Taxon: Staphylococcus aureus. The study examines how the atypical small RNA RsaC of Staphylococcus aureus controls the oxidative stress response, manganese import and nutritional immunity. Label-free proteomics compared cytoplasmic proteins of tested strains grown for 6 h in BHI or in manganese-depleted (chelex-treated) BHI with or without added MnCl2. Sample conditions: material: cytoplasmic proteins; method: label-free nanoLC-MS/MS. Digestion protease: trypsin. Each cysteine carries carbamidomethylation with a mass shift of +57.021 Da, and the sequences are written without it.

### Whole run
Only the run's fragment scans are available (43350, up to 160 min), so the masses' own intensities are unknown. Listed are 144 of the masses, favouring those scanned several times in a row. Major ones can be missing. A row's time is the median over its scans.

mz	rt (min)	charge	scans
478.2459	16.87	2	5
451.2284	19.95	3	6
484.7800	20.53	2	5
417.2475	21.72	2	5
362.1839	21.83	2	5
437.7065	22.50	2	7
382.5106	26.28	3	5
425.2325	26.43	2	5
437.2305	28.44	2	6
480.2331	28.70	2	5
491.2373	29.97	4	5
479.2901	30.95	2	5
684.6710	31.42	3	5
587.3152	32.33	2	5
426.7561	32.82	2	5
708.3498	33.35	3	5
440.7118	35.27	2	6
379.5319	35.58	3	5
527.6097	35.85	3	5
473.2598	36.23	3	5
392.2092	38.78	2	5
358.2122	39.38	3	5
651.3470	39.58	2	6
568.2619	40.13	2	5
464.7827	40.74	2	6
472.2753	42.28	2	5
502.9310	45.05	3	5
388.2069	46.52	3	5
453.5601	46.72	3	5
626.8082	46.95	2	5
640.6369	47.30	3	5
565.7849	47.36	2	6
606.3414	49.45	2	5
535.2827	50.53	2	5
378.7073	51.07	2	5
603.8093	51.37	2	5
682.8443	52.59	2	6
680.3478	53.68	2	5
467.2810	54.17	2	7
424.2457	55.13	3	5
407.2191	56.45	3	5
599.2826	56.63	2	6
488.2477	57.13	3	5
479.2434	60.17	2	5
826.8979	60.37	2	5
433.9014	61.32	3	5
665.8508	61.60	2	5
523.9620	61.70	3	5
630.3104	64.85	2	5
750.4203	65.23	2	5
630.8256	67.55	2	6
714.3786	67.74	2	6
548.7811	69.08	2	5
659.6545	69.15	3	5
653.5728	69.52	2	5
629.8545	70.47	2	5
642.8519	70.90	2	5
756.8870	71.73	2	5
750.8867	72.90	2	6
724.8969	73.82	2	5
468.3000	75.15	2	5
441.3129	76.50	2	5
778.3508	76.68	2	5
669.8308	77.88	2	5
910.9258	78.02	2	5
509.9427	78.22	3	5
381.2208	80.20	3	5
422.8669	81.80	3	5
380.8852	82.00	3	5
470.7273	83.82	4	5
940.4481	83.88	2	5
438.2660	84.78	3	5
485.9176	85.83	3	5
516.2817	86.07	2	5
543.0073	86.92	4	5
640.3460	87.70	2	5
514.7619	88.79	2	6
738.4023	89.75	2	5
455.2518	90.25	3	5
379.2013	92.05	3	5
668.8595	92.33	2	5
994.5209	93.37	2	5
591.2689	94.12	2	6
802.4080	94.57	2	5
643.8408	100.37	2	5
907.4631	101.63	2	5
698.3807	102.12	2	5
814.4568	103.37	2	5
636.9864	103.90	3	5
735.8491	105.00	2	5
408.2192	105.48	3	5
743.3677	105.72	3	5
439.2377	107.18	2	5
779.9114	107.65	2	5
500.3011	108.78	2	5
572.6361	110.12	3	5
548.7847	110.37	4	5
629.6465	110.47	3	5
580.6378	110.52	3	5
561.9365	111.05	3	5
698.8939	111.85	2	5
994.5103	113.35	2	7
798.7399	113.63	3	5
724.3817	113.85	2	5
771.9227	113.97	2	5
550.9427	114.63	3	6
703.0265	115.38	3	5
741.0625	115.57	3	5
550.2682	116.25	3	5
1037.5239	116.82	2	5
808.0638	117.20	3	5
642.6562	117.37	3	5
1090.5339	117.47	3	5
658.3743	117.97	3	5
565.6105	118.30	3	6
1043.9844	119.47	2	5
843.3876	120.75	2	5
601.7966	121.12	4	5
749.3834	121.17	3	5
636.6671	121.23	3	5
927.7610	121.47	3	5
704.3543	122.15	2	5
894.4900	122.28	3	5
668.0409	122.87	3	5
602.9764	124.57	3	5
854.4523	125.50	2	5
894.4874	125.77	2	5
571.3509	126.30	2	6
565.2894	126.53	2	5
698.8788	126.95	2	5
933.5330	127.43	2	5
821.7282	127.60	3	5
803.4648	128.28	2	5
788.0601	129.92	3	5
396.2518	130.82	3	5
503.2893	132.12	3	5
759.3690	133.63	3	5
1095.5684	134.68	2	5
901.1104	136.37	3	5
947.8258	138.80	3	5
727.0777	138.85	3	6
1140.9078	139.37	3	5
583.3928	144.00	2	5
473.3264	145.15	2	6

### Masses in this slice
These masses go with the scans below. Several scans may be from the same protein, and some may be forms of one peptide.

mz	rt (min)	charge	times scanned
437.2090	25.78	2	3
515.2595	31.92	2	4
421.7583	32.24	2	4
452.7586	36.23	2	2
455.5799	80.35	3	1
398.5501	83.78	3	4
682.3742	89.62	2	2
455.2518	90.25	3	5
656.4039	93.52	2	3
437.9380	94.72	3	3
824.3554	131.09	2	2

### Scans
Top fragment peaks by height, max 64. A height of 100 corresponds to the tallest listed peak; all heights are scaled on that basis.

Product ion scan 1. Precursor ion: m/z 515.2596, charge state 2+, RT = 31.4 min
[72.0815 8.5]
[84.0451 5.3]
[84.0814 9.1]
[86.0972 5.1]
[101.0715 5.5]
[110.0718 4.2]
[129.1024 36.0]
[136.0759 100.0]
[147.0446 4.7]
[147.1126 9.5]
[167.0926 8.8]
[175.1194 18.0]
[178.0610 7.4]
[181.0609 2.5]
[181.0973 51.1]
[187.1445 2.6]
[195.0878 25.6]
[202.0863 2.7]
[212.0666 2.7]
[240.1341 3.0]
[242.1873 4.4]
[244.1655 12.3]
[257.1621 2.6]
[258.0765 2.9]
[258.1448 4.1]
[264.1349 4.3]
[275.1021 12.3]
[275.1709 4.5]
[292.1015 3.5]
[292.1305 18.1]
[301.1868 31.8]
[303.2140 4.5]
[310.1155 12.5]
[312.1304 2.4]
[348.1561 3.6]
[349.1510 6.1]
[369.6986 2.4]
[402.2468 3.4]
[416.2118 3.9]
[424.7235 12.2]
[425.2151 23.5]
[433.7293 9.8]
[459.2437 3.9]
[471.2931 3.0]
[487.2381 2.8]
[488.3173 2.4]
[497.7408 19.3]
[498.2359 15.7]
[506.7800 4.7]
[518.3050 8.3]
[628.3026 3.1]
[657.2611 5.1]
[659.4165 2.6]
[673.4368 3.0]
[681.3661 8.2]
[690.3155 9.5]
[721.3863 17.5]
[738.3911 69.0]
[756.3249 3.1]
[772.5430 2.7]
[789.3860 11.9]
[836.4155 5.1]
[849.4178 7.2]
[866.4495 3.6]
Suggested sequence: YQGYTNKR (99%)
From: Large ribosomal subunit protein uL23 (rplW, Q99S23)
Assignments: [(136.0759, "immonium Y"), (738.3911, "y6"), (425.2151, "y7-NH3++"), (292.1305, "b2"), (175.1194, "y1"), (275.1021, "b2-NH3"), (424.7235, "y7-H2O++"), (433.7293, "y7++"), (84.0814, "immonium K-NH3"), (518.3050, "y4"), (681.3661, "y5"), (849.4178, "y7-NH3"), (349.1510, "b3"), (101.0715, "immonium Q"), (84.0451, "immonium Q-NH3"), (303.2140, "y2"), (264.1349, "a2"), (866.4495, "y7"), (369.6986, "y6++")]
Likely co-fragmented peptide: GHDPSYVQK/2 at m/z 515.75, with y1 147.1126, b2 195.0878, y2 275.1709, b3 310.1155, b6 657.2611, y6 721.3863, y7 836.4155

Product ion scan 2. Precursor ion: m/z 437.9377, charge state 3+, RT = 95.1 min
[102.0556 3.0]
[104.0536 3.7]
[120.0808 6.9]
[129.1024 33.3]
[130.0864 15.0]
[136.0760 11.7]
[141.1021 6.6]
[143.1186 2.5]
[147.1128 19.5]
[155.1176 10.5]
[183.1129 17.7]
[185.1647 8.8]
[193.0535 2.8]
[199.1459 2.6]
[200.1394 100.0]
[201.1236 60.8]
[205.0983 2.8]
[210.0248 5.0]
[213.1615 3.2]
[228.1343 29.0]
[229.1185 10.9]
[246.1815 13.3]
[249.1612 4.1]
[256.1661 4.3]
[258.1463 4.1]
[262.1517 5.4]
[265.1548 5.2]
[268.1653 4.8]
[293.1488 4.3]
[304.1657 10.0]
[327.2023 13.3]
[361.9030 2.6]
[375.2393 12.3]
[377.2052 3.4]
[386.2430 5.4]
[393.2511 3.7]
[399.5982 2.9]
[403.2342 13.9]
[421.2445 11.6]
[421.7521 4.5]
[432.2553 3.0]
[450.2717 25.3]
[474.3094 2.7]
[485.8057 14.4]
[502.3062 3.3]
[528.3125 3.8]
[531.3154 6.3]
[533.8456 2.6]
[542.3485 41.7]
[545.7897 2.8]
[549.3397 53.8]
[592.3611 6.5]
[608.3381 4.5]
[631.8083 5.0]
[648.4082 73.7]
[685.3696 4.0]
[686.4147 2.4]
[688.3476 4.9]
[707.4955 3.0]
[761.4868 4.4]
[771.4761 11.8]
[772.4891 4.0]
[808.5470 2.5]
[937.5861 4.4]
Suggested sequence: DILKRPVITEK (99%)
From: Large ribosomal subunit protein uL23 (rplW, Q99S23)
Assignments: [(201.1236, "a2"), (542.3485, "y9++"), (129.1024, "y1-H2O"), (147.1128, "y1"), (130.0864, "y1-NH3"), (485.8057, "y8++"), (229.1185, "b2"), (258.1463, "y2-H2O"), (377.2052, "y3"), (102.0556, "immonium E"), (399.5982, "y10+++"), (361.9030, "y9+++"), (686.4147, "y6")]

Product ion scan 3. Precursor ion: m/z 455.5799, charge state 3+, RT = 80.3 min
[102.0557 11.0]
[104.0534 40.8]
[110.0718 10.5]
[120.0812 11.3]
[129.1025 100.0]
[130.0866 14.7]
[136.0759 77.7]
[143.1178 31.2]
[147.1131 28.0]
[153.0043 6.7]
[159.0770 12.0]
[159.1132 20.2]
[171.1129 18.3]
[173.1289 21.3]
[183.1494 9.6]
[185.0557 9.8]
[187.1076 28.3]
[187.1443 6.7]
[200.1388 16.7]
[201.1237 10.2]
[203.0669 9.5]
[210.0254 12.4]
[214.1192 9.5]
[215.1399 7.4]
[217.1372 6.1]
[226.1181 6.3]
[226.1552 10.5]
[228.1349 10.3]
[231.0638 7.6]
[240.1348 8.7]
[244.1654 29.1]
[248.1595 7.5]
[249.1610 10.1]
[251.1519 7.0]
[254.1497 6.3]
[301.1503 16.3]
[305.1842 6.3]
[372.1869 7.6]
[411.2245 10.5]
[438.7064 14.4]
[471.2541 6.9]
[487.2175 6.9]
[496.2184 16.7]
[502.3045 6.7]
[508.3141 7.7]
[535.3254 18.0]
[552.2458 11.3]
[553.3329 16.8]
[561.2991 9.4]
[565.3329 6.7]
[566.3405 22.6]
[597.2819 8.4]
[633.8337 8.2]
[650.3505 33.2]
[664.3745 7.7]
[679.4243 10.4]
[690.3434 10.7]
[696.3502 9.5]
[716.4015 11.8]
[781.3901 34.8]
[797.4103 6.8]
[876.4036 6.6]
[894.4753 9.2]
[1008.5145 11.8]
Suggested sequence: VASVNIMN[Deamidated]YKPK (99%)
From: Large ribosomal subunit protein uL23 (rplW, Q99S23)
Assignments: [(129.1025, "y1-H2O"), (136.0759, "immonium Y"), (104.0534, "immonium M"), (781.3901, "y6"), (650.3505, "y5"), (143.1178, "a2"), (244.1654, "y2"), (147.1131, "y1"), (171.1129, "b2"), (535.3254, "y4"), (301.1503, "internal-SVN"), (130.0866, "y1-NH3"), (1008.5145, "y8"), (226.1552, "y2-H2O"), (894.4753, "y7"), (240.1348, "b3-H2O"), (372.1869, "internal-ASVN"), (471.2541, "b5")]

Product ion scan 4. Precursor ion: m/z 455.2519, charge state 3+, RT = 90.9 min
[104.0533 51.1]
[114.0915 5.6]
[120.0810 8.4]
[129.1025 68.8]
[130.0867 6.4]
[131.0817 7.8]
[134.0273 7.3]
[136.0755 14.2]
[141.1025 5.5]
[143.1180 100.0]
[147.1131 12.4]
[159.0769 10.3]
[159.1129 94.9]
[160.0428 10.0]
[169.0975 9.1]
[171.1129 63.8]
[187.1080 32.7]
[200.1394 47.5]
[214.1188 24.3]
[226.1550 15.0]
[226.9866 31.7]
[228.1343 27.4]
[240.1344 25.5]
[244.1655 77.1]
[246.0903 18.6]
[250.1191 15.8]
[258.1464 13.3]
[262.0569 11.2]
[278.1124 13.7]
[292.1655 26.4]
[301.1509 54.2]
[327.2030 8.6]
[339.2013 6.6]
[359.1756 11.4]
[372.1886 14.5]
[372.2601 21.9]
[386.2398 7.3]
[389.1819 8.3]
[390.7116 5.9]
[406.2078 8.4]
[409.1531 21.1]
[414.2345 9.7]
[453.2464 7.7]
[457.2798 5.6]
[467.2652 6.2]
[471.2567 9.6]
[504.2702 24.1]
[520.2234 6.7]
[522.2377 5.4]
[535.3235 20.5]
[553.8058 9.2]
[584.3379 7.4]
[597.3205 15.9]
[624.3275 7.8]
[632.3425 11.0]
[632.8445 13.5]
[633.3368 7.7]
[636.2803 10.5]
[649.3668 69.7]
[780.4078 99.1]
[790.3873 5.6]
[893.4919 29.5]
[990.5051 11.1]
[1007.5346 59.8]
Against scan 3, this peptide measures about 0.98 Da lighter. The peaks in common include that scan's b2, b5, y1, y2 and y4. Shifted by that mass: that scan's y5 to 649.3668, y6 to 780.4078, y7 to 893.4919, y8 to 1007.5346.
Suggested sequence: VASVNIMNYKPK (99%)
From: Large ribosomal subunit protein uL23 (rplW, Q99S23)
Assignments: [(143.1180, "a2"), (780.4078, "y6"), (159.1129, "internal-SV-CO"), (244.1655, "y2"), (649.3668, "y5"), (129.1025, "y1-H2O"), (171.1129, "b2"), (1007.5346, "y8"), (301.1509, "internal-SVN"), (104.0533, "immonium M"), (200.1394, "internal-NI-CO"), (187.1080, "internal-SV"), (893.4919, "y7"), (228.1343, "internal-NI"), (292.1655, "internal-YK"), (240.1344, "b3-H2O"), (214.1188, "internal-VN"), (504.2702, "y8++"), (372.2601, "y3"), (409.1531, "internal-MNY"), (535.3235, "y4"), (246.0903, "internal-MN"), (597.3205, "y10++"), (250.1191, "internal-NY-CO"), (226.1550, "y2-H2O"), (372.1886, "internal-ASVN"), (136.0755, "immonium Y"), (278.1124, "internal-NY"), (632.8445, "y11++"), (258.1464, "b3"), (147.1131, "y1"), (359.1756, "internal-NIM"), (990.5051, "y8-NH3"), (632.3425, "y5-NH3"), (159.0769, "internal-AS"), (414.2345, "internal-SVNI"), (471.2567, "b5"), (553.8058, "y9++"), (169.0975, "internal-SV-H2O"), (327.2030, "internal-VNI"), (406.2078, "internal-NYK"), (624.3275, "y11-NH3++"), (131.0817, "internal-AS-CO"), (453.2464, "b5-H2O"), (584.3379, "b6"), (339.2013, "b4-H2O"), (130.0867, "y1-NH3"), (390.7116, "y6++"), (522.2377, "internal-IMNY")]

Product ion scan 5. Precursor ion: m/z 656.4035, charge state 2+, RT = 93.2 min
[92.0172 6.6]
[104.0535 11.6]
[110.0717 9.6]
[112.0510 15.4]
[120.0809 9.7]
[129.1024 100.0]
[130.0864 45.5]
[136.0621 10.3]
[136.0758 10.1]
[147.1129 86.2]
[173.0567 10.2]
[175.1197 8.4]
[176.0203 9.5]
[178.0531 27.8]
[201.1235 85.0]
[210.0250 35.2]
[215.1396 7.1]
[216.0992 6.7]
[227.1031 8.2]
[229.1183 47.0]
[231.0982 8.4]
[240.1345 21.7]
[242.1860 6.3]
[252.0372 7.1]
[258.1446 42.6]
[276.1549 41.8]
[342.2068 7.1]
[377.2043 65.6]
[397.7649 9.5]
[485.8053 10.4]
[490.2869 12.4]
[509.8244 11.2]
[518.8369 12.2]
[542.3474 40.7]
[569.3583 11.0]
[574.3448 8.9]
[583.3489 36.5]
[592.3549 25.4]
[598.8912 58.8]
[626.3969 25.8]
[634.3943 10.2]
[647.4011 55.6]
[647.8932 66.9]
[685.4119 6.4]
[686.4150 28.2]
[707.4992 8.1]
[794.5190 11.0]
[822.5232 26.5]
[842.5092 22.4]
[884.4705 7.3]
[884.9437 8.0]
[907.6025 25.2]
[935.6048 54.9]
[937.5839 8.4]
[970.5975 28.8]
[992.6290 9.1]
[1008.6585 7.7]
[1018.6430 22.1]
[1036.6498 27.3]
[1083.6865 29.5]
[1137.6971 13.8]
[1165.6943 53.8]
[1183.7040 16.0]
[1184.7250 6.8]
The same neutral mass as scan 2, in a different charge state, but 2 min earlier. Shared peaks include scan 2's b2, y1, y3, y6, y8++ and y9++.
Suggested sequence: DILKRPVITEK (99%)
From: Large ribosomal subunit protein uL23 (rplW, Q99S23)
Assignments: [(129.1024, "y1-H2O"), (147.1129, "y1"), (201.1235, "a2"), (647.8932, "precursor-NH3++"), (377.2043, "y3"), (598.8912, "y10++"), (647.4011, "precursor-H2O++"), (935.6048, "b8"), (1165.6943, "b10"), (229.1183, "b2"), (130.0864, "y1-NH3"), (258.1446, "y2-H2O"), (276.1549, "y2"), (542.3474, "y9++"), (583.3489, "b10++"), (1083.6865, "y9"), (970.5975, "y8"), (686.4150, "y6"), (1036.6498, "b9"), (822.5232, "b7"), (626.3969, "b5"), (907.6025, "a8"), (842.5092, "y7"), (1018.6430, "b9-H2O"), (1137.6971, "a10"), (490.2869, "y4"), (509.8244, "b9-H2O++"), (794.5190, "a7"), (485.8053, "y8++"), (574.3448, "b10-H2O++"), (231.0982, "internal-TE"), (1008.6585, "a9"), (342.2068, "b3"), (215.1396, "internal-IT"), (242.1860, "internal-LK")]

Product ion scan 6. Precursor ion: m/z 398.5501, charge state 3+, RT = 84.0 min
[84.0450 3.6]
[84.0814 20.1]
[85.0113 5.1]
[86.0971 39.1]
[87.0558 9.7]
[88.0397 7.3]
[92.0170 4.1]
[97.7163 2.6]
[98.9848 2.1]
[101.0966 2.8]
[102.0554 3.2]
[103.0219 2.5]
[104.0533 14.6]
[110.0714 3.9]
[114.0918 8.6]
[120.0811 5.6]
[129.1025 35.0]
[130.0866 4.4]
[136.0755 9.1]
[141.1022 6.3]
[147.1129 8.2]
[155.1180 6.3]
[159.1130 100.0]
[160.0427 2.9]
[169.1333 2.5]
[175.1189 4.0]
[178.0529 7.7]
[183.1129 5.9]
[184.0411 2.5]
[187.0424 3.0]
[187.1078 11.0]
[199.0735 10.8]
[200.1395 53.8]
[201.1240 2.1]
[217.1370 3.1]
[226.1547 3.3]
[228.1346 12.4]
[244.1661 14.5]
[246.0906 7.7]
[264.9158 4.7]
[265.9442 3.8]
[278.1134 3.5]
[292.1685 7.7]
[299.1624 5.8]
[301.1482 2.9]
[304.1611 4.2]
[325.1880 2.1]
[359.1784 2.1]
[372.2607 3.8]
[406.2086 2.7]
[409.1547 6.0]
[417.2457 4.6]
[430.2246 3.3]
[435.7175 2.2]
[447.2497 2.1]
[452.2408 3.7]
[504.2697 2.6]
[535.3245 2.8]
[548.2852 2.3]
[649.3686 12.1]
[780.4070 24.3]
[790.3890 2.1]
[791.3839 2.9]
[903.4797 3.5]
Against scan 4, the neutral mass is about 170.11 Da lighter. Recurring here: scan 4's y1, y2, y3, y4, y5, y6 and y8++. Shifted by that mass: that scan's b5 to 301.1482 (b3 here).
Suggested sequence: SVNIMNYKPK (99%)
From: Large ribosomal subunit protein uL23 (rplW, Q99S23)
Assignments: [(159.1130, "a2"), (200.1395, "internal-NI-CO"), (86.0971, "immonium L/I"), (129.1025, "y1-H2O"), (780.4070, "y6"), (84.0814, "immonium K-NH3"), (104.0533, "immonium M"), (244.1661, "y2"), (228.1346, "internal-NI"), (649.3686, "y5"), (187.1078, "b2"), (87.0558, "immonium N"), (136.0755, "immonium Y"), (147.1129, "y1"), (246.0906, "internal-MN"), (292.1685, "internal-YK"), (409.1547, "internal-MNY"), (130.0866, "y1-NH3"), (372.2607, "y3"), (278.1134, "internal-NY"), (226.1547, "y2-H2O"), (301.1482, "b3"), (535.3245, "y4"), (406.2086, "internal-NYK"), (504.2697, "y8++"), (325.1880, "y5++"), (447.2497, "y7++")]

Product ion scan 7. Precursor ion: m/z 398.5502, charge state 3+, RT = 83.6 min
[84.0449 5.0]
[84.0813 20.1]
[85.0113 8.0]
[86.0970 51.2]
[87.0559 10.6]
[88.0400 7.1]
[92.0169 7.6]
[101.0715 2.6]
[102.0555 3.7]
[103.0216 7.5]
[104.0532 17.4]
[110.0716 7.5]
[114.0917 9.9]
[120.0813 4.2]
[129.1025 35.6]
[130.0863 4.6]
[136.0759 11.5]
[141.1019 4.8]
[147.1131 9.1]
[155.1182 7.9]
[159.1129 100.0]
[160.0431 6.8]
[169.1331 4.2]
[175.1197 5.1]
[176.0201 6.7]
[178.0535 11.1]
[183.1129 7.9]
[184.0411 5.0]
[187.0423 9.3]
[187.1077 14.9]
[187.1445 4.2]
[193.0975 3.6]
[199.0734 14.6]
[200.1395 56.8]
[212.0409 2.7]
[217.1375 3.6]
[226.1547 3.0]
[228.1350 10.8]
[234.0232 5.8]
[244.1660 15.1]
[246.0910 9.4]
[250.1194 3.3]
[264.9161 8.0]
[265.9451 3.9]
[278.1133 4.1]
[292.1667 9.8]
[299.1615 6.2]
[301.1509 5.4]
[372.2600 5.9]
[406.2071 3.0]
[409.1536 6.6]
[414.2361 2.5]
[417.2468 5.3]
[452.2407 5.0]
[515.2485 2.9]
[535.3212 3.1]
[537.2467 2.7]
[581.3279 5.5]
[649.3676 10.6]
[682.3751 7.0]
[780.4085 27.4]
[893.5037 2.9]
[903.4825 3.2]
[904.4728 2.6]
Same precursor as scan 6 and at about the same time. Recurring here: scan 6's b2, b3, y1, y2, y3, y4, y5 and y6.
Suggested sequence: SVNIMNYKPK (99%)
From: Large ribosomal subunit protein uL23 (rplW, Q99S23)
Assignments: [(159.1129, "a2"), (200.1395, "internal-NI-CO"), (86.0970, "immonium L/I"), (129.1025, "y1-H2O"), (780.4085, "y6"), (84.0813, "immonium K-NH3"), (104.0532, "immonium M"), (244.1660, "y2"), (187.1077, "b2"), (136.0759, "immonium Y"), (228.1350, "internal-NI"), (87.0559, "immonium N"), (649.3676, "y5"), (292.1667, "internal-YK"), (246.0910, "internal-MN"), (147.1131, "y1"), (409.1536, "internal-MNY"), (372.2600, "y3"), (301.1509, "b3"), (130.0863, "y1-NH3"), (278.1133, "internal-NY"), (250.1194, "internal-NY-CO"), (535.3212, "y4"), (226.1547, "y2-H2O"), (406.2071, "internal-NYK"), (537.2467, "internal-MNYK"), (414.2361, "b4")]

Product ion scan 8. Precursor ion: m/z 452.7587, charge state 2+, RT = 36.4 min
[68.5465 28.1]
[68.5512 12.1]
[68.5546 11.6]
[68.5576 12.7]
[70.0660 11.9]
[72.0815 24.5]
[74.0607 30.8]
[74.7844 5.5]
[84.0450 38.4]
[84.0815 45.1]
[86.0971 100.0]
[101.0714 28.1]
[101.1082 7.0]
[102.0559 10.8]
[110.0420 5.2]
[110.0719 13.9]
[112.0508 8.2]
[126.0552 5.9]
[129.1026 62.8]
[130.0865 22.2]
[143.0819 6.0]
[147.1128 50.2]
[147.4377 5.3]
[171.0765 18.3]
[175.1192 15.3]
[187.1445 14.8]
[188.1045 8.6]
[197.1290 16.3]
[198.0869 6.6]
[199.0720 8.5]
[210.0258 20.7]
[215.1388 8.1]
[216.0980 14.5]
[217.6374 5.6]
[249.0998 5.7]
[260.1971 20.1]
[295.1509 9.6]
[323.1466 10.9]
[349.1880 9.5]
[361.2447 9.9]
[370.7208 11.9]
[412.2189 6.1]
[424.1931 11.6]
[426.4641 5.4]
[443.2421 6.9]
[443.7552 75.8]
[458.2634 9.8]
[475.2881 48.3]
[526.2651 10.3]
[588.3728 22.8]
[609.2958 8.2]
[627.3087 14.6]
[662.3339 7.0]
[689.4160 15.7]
Suggested sequence: QSTINTIK (99%)
From: DUF1307 domain-containing protein (GAY54_09015, A0AB73JH44)
Assignments: [(86.0971, "immonium L/I"), (443.7552, "precursor-H2O++"), (129.1026, "y1-H2O"), (147.1128, "y1"), (475.2881, "y4"), (84.0815, "immonium K-NH3"), (84.0450, "immonium Q-NH3"), (74.0607, "immonium T"), (101.0714, "a1"), (588.3728, "y5"), (130.0865, "y1-NH3"), (260.1971, "y2"), (197.1290, "internal-TI-H2O"), (689.4160, "y6"), (187.1445, "internal-TI-CO"), (627.3087, "b6-H2O"), (216.0980, "b2"), (526.2651, "b5-H2O"), (361.2447, "y3"), (458.2634, "y4-NH3"), (188.1045, "a2"), (199.0720, "b2-NH3"), (215.1388, "internal-TI"), (101.1082, "immonium K"), (198.0869, "b2-H2O"), (412.2189, "b4-H2O")]

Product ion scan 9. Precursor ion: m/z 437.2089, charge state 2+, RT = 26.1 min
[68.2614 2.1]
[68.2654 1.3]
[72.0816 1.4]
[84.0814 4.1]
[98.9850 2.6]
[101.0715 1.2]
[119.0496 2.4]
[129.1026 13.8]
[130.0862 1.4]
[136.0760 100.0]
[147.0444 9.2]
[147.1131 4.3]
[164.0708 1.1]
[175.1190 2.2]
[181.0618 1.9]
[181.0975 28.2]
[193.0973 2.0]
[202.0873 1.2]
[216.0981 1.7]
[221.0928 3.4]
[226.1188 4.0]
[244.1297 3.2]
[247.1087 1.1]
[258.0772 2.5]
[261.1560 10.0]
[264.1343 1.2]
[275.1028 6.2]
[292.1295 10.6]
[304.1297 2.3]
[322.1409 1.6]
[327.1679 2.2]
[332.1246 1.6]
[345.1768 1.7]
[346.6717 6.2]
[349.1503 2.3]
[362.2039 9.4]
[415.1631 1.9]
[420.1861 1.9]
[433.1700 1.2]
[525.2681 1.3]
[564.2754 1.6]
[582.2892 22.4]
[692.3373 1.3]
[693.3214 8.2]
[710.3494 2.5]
Compared with scan 1, the neutral mass is about 156.10 Da lighter. The peaks in common include scan 1's b2 and b3. Shifted by that mass: scan 1's y2 to 147.1131 (y1 here), y4 to 362.2039 (y3 here), y5 to 525.2681 (y4 here), y6 to 582.2892 (y5 here), y7 to 710.3494 (y6 here).
Suggested sequence: YQGYTNK (99%)
From: Large ribosomal subunit protein uL23 (rplW, Q99S23)
Assignments: [(136.0760, "immonium Y"), (582.2892, "y5"), (129.1026, "y1-H2O"), (292.1295, "b2"), (261.1560, "y2"), (362.2039, "y3"), (693.3214, "y6-NH3"), (275.1028, "b2-NH3"), (346.6717, "y6-H2O++"), (147.1131, "y1"), (84.0814, "immonium K-NH3"), (221.0928, "internal-GY"), (244.1297, "y2-NH3"), (710.3494, "y6"), (304.1297, "internal-GYT-H2O"), (349.1503, "b3"), (193.0973, "internal-GY-CO"), (216.0981, "internal-TN"), (345.1768, "y3-NH3"), (322.1409, "internal-GYT"), (564.2754, "y5-H2O"), (332.1246, "b3-NH3"), (130.0862, "y1-NH3"), (525.2681, "y4"), (692.3373, "y6-H2O"), (264.1343, "a2"), (101.0715, "immonium Q")]

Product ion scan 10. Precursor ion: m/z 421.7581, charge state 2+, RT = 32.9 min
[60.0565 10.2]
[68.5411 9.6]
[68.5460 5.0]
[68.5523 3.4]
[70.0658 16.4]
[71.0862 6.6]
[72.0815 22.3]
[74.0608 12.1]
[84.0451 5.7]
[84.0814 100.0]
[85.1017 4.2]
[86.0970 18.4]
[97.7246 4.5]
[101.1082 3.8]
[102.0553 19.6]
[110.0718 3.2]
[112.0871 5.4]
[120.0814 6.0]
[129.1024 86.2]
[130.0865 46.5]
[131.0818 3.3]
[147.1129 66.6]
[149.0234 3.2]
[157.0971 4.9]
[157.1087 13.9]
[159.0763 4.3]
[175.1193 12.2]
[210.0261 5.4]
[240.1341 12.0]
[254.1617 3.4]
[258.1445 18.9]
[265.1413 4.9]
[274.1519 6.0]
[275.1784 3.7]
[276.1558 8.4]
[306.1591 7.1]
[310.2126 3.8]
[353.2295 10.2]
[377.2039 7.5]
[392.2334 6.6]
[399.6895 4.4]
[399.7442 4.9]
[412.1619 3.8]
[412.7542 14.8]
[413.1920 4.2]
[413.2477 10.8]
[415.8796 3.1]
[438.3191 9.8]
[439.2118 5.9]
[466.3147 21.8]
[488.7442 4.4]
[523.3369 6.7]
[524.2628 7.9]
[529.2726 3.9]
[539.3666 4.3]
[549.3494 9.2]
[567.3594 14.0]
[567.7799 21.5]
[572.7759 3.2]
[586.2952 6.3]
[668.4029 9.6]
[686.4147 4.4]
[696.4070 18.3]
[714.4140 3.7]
Relative to scan 2, the neutral mass is about 469.29 Da lighter. Shared peaks include scan 2's y1, y3 and y6.
Suggested sequence: RPVITEK (99%)
From: Large ribosomal subunit protein uL23 (rplW, Q99S23)
Assignments: [(84.0814, "immonium K-NH3"), (129.1024, "y1-H2O"), (147.1129, "y1"), (130.0865, "y1-NH3"), (72.0815, "immonium V"), (466.3147, "b4"), (102.0553, "immonium E"), (258.1445, "y2-H2O"), (86.0970, "immonium L/I"), (696.4070, "b6"), (70.0658, "immonium P"), (412.7542, "precursor-H2O++"), (567.3594, "b5"), (74.0608, "immonium T"), (413.2477, "precursor-NH3++"), (353.2295, "b3"), (438.3191, "a4"), (668.4029, "y6-H2O"), (549.3494, "b5-H2O"), (276.1558, "y2"), (377.2039, "y3"), (84.0451, "immonium E-H2O"), (112.0871, "immonium R-NH3"), (686.4147, "y6"), (539.3666, "a5"), (101.1082, "immonium K"), (310.2126, "internal-PVI"), (275.1784, "b5-H2O++"), (254.1617, "b2")]

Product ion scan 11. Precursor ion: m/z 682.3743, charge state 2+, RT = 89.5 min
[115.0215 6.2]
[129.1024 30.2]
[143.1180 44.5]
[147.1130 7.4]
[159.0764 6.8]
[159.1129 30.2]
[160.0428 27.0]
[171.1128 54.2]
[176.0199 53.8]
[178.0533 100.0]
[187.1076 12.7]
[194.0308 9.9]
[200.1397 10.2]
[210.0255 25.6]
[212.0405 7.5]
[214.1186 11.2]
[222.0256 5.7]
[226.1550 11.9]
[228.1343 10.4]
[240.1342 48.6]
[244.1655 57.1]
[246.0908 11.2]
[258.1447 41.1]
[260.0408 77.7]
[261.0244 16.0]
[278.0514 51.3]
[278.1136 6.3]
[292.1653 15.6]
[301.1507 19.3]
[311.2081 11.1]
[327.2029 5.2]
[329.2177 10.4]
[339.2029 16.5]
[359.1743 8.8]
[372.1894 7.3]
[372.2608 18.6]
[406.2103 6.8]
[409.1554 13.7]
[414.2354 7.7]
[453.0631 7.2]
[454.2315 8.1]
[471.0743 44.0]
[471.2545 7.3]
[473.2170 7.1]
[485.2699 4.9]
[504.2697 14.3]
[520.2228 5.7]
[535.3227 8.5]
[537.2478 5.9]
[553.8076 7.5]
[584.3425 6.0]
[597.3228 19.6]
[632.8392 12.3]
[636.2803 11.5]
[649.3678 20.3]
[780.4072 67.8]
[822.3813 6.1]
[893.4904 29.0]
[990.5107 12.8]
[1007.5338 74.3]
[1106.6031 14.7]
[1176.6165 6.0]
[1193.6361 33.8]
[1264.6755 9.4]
Same neutral mass as scan 4, at another charge. Recurring here: scan 4's y5, y6, y7, y8, y8++, y9++, y10++ and y11++.
Suggested sequence: VASVNIMNYKPK (99%)
From: Large ribosomal subunit protein uL23 (rplW, Q99S23)
Assignments: [(1007.5338, "y8"), (780.4072, "y6"), (244.1655, "y2"), (171.1128, "b2"), (240.1342, "b3-H2O"), (143.1180, "a2"), (258.1447, "b3"), (1193.6361, "y10"), (129.1024, "y1-H2O"), (159.1129, "internal-SV-CO"), (893.4904, "y7"), (649.3678, "y5"), (597.3228, "y10++"), (301.1507, "internal-SVN"), (372.2608, "y3"), (339.2029, "b4-H2O"), (292.1653, "internal-YK"), (1106.6031, "y9"), (504.2697, "y8++"), (409.1554, "internal-MNY"), (990.5107, "y8-NH3"), (187.1076, "internal-SV"), (632.8392, "y11++"), (226.1550, "y2-H2O"), (246.0908, "internal-MN"), (214.1186, "internal-VN"), (228.1343, "internal-NI"), (200.1397, "internal-NI-CO"), (1264.6755, "y11"), (359.1743, "internal-NIM"), (535.3227, "y4"), (454.2315, "b5-NH3"), (414.2354, "internal-SVNI"), (553.8076, "y9++"), (147.1130, "y1"), (471.2545, "b5"), (372.1894, "internal-ASVN"), (473.2170, "internal-NIMN"), (159.0764, "internal-AS"), (406.2103, "internal-NYK"), (278.1136, "internal-NY"), (584.3425, "b6"), (1176.6165, "y10-NH3"), (537.2478, "internal-MNYK"), (327.2029, "internal-VNI")]

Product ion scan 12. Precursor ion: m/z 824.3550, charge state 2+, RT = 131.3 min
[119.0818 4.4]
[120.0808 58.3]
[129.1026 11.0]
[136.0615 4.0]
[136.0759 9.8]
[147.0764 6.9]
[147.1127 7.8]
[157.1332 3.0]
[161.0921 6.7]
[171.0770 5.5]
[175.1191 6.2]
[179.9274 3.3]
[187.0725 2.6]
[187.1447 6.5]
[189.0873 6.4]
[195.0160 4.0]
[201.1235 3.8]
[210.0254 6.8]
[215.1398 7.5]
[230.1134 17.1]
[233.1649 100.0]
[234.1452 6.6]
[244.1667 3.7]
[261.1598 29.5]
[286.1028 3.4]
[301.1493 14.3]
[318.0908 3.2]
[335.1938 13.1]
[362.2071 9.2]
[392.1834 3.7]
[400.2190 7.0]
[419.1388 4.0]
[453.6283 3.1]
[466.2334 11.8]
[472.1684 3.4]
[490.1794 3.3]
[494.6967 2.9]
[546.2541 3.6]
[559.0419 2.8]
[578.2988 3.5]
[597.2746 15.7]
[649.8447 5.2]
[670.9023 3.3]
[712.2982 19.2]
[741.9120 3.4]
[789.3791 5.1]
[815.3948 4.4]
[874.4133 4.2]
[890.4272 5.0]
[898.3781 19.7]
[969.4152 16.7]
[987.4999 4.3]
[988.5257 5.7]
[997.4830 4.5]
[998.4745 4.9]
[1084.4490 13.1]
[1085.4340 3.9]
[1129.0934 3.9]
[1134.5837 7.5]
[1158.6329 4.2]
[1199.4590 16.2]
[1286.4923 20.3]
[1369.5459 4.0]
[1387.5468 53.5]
Suggested sequence: FITSDDAWDMMTSK (99%)
From: Cyclic-di-AMP phosphodiesterase (cdnD, A0A0U1MUE2)
Assignments: [(233.1649, "a2"), (120.0808, "immonium F"), (1387.5468, "y12"), (261.1598, "b2"), (1286.4923, "y11"), (898.3781, "y7"), (712.2982, "y6"), (969.4152, "y8"), (1199.4590, "y10"), (597.2746, "y5"), (335.1938, "y3"), (1084.4490, "y9"), (466.2334, "y4"), (129.1026, "y1-H2O"), (362.2071, "b3"), (147.1127, "y1"), (215.1398, "internal-IT"), (161.0921, "internal-TS-CO"), (234.1452, "y2"), (187.1447, "internal-IT-CO"), (189.0873, "internal-TS"), (171.0770, "internal-TS-H2O"), (1369.5459, "y12-H2O"), (419.1388, "internal-TSDD"), (546.2541, "b5-H2O"), (318.0908, "internal-SDD"), (187.0725, "internal-DA")]

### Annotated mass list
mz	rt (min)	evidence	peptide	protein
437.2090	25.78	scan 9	YQGYTNK	rplW
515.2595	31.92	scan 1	YQGYTNKR	rplW
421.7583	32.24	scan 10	RPVITEK	rplW
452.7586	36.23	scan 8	QSTINTIK	DUF1307 domain-containing protein (A0AB73JH44)
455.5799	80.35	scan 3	VASVNIMN[Deamidated]YKPK	rplW
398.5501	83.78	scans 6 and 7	SVNIMNYKPK	rplW
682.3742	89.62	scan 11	VASVNIMNYKPK	rplW
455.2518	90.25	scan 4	VASVNIMNYKPK	rplW
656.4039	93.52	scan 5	DILKRPVITEK	rplW
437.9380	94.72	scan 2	DILKRPVITEK	rplW
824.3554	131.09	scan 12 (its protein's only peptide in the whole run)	FITSDDAWDMMTSK	cdnD (rests on one peptide)

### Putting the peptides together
- Scans 1, 2, 3, 4, 5, 6, 7, 9, 10 and 11: 6 peptides of Large ribosomal subunit protein uL23 (rplW, Q99S23). These scans cover residues 5-15, 50-61 and 68-75 of its 91 residues.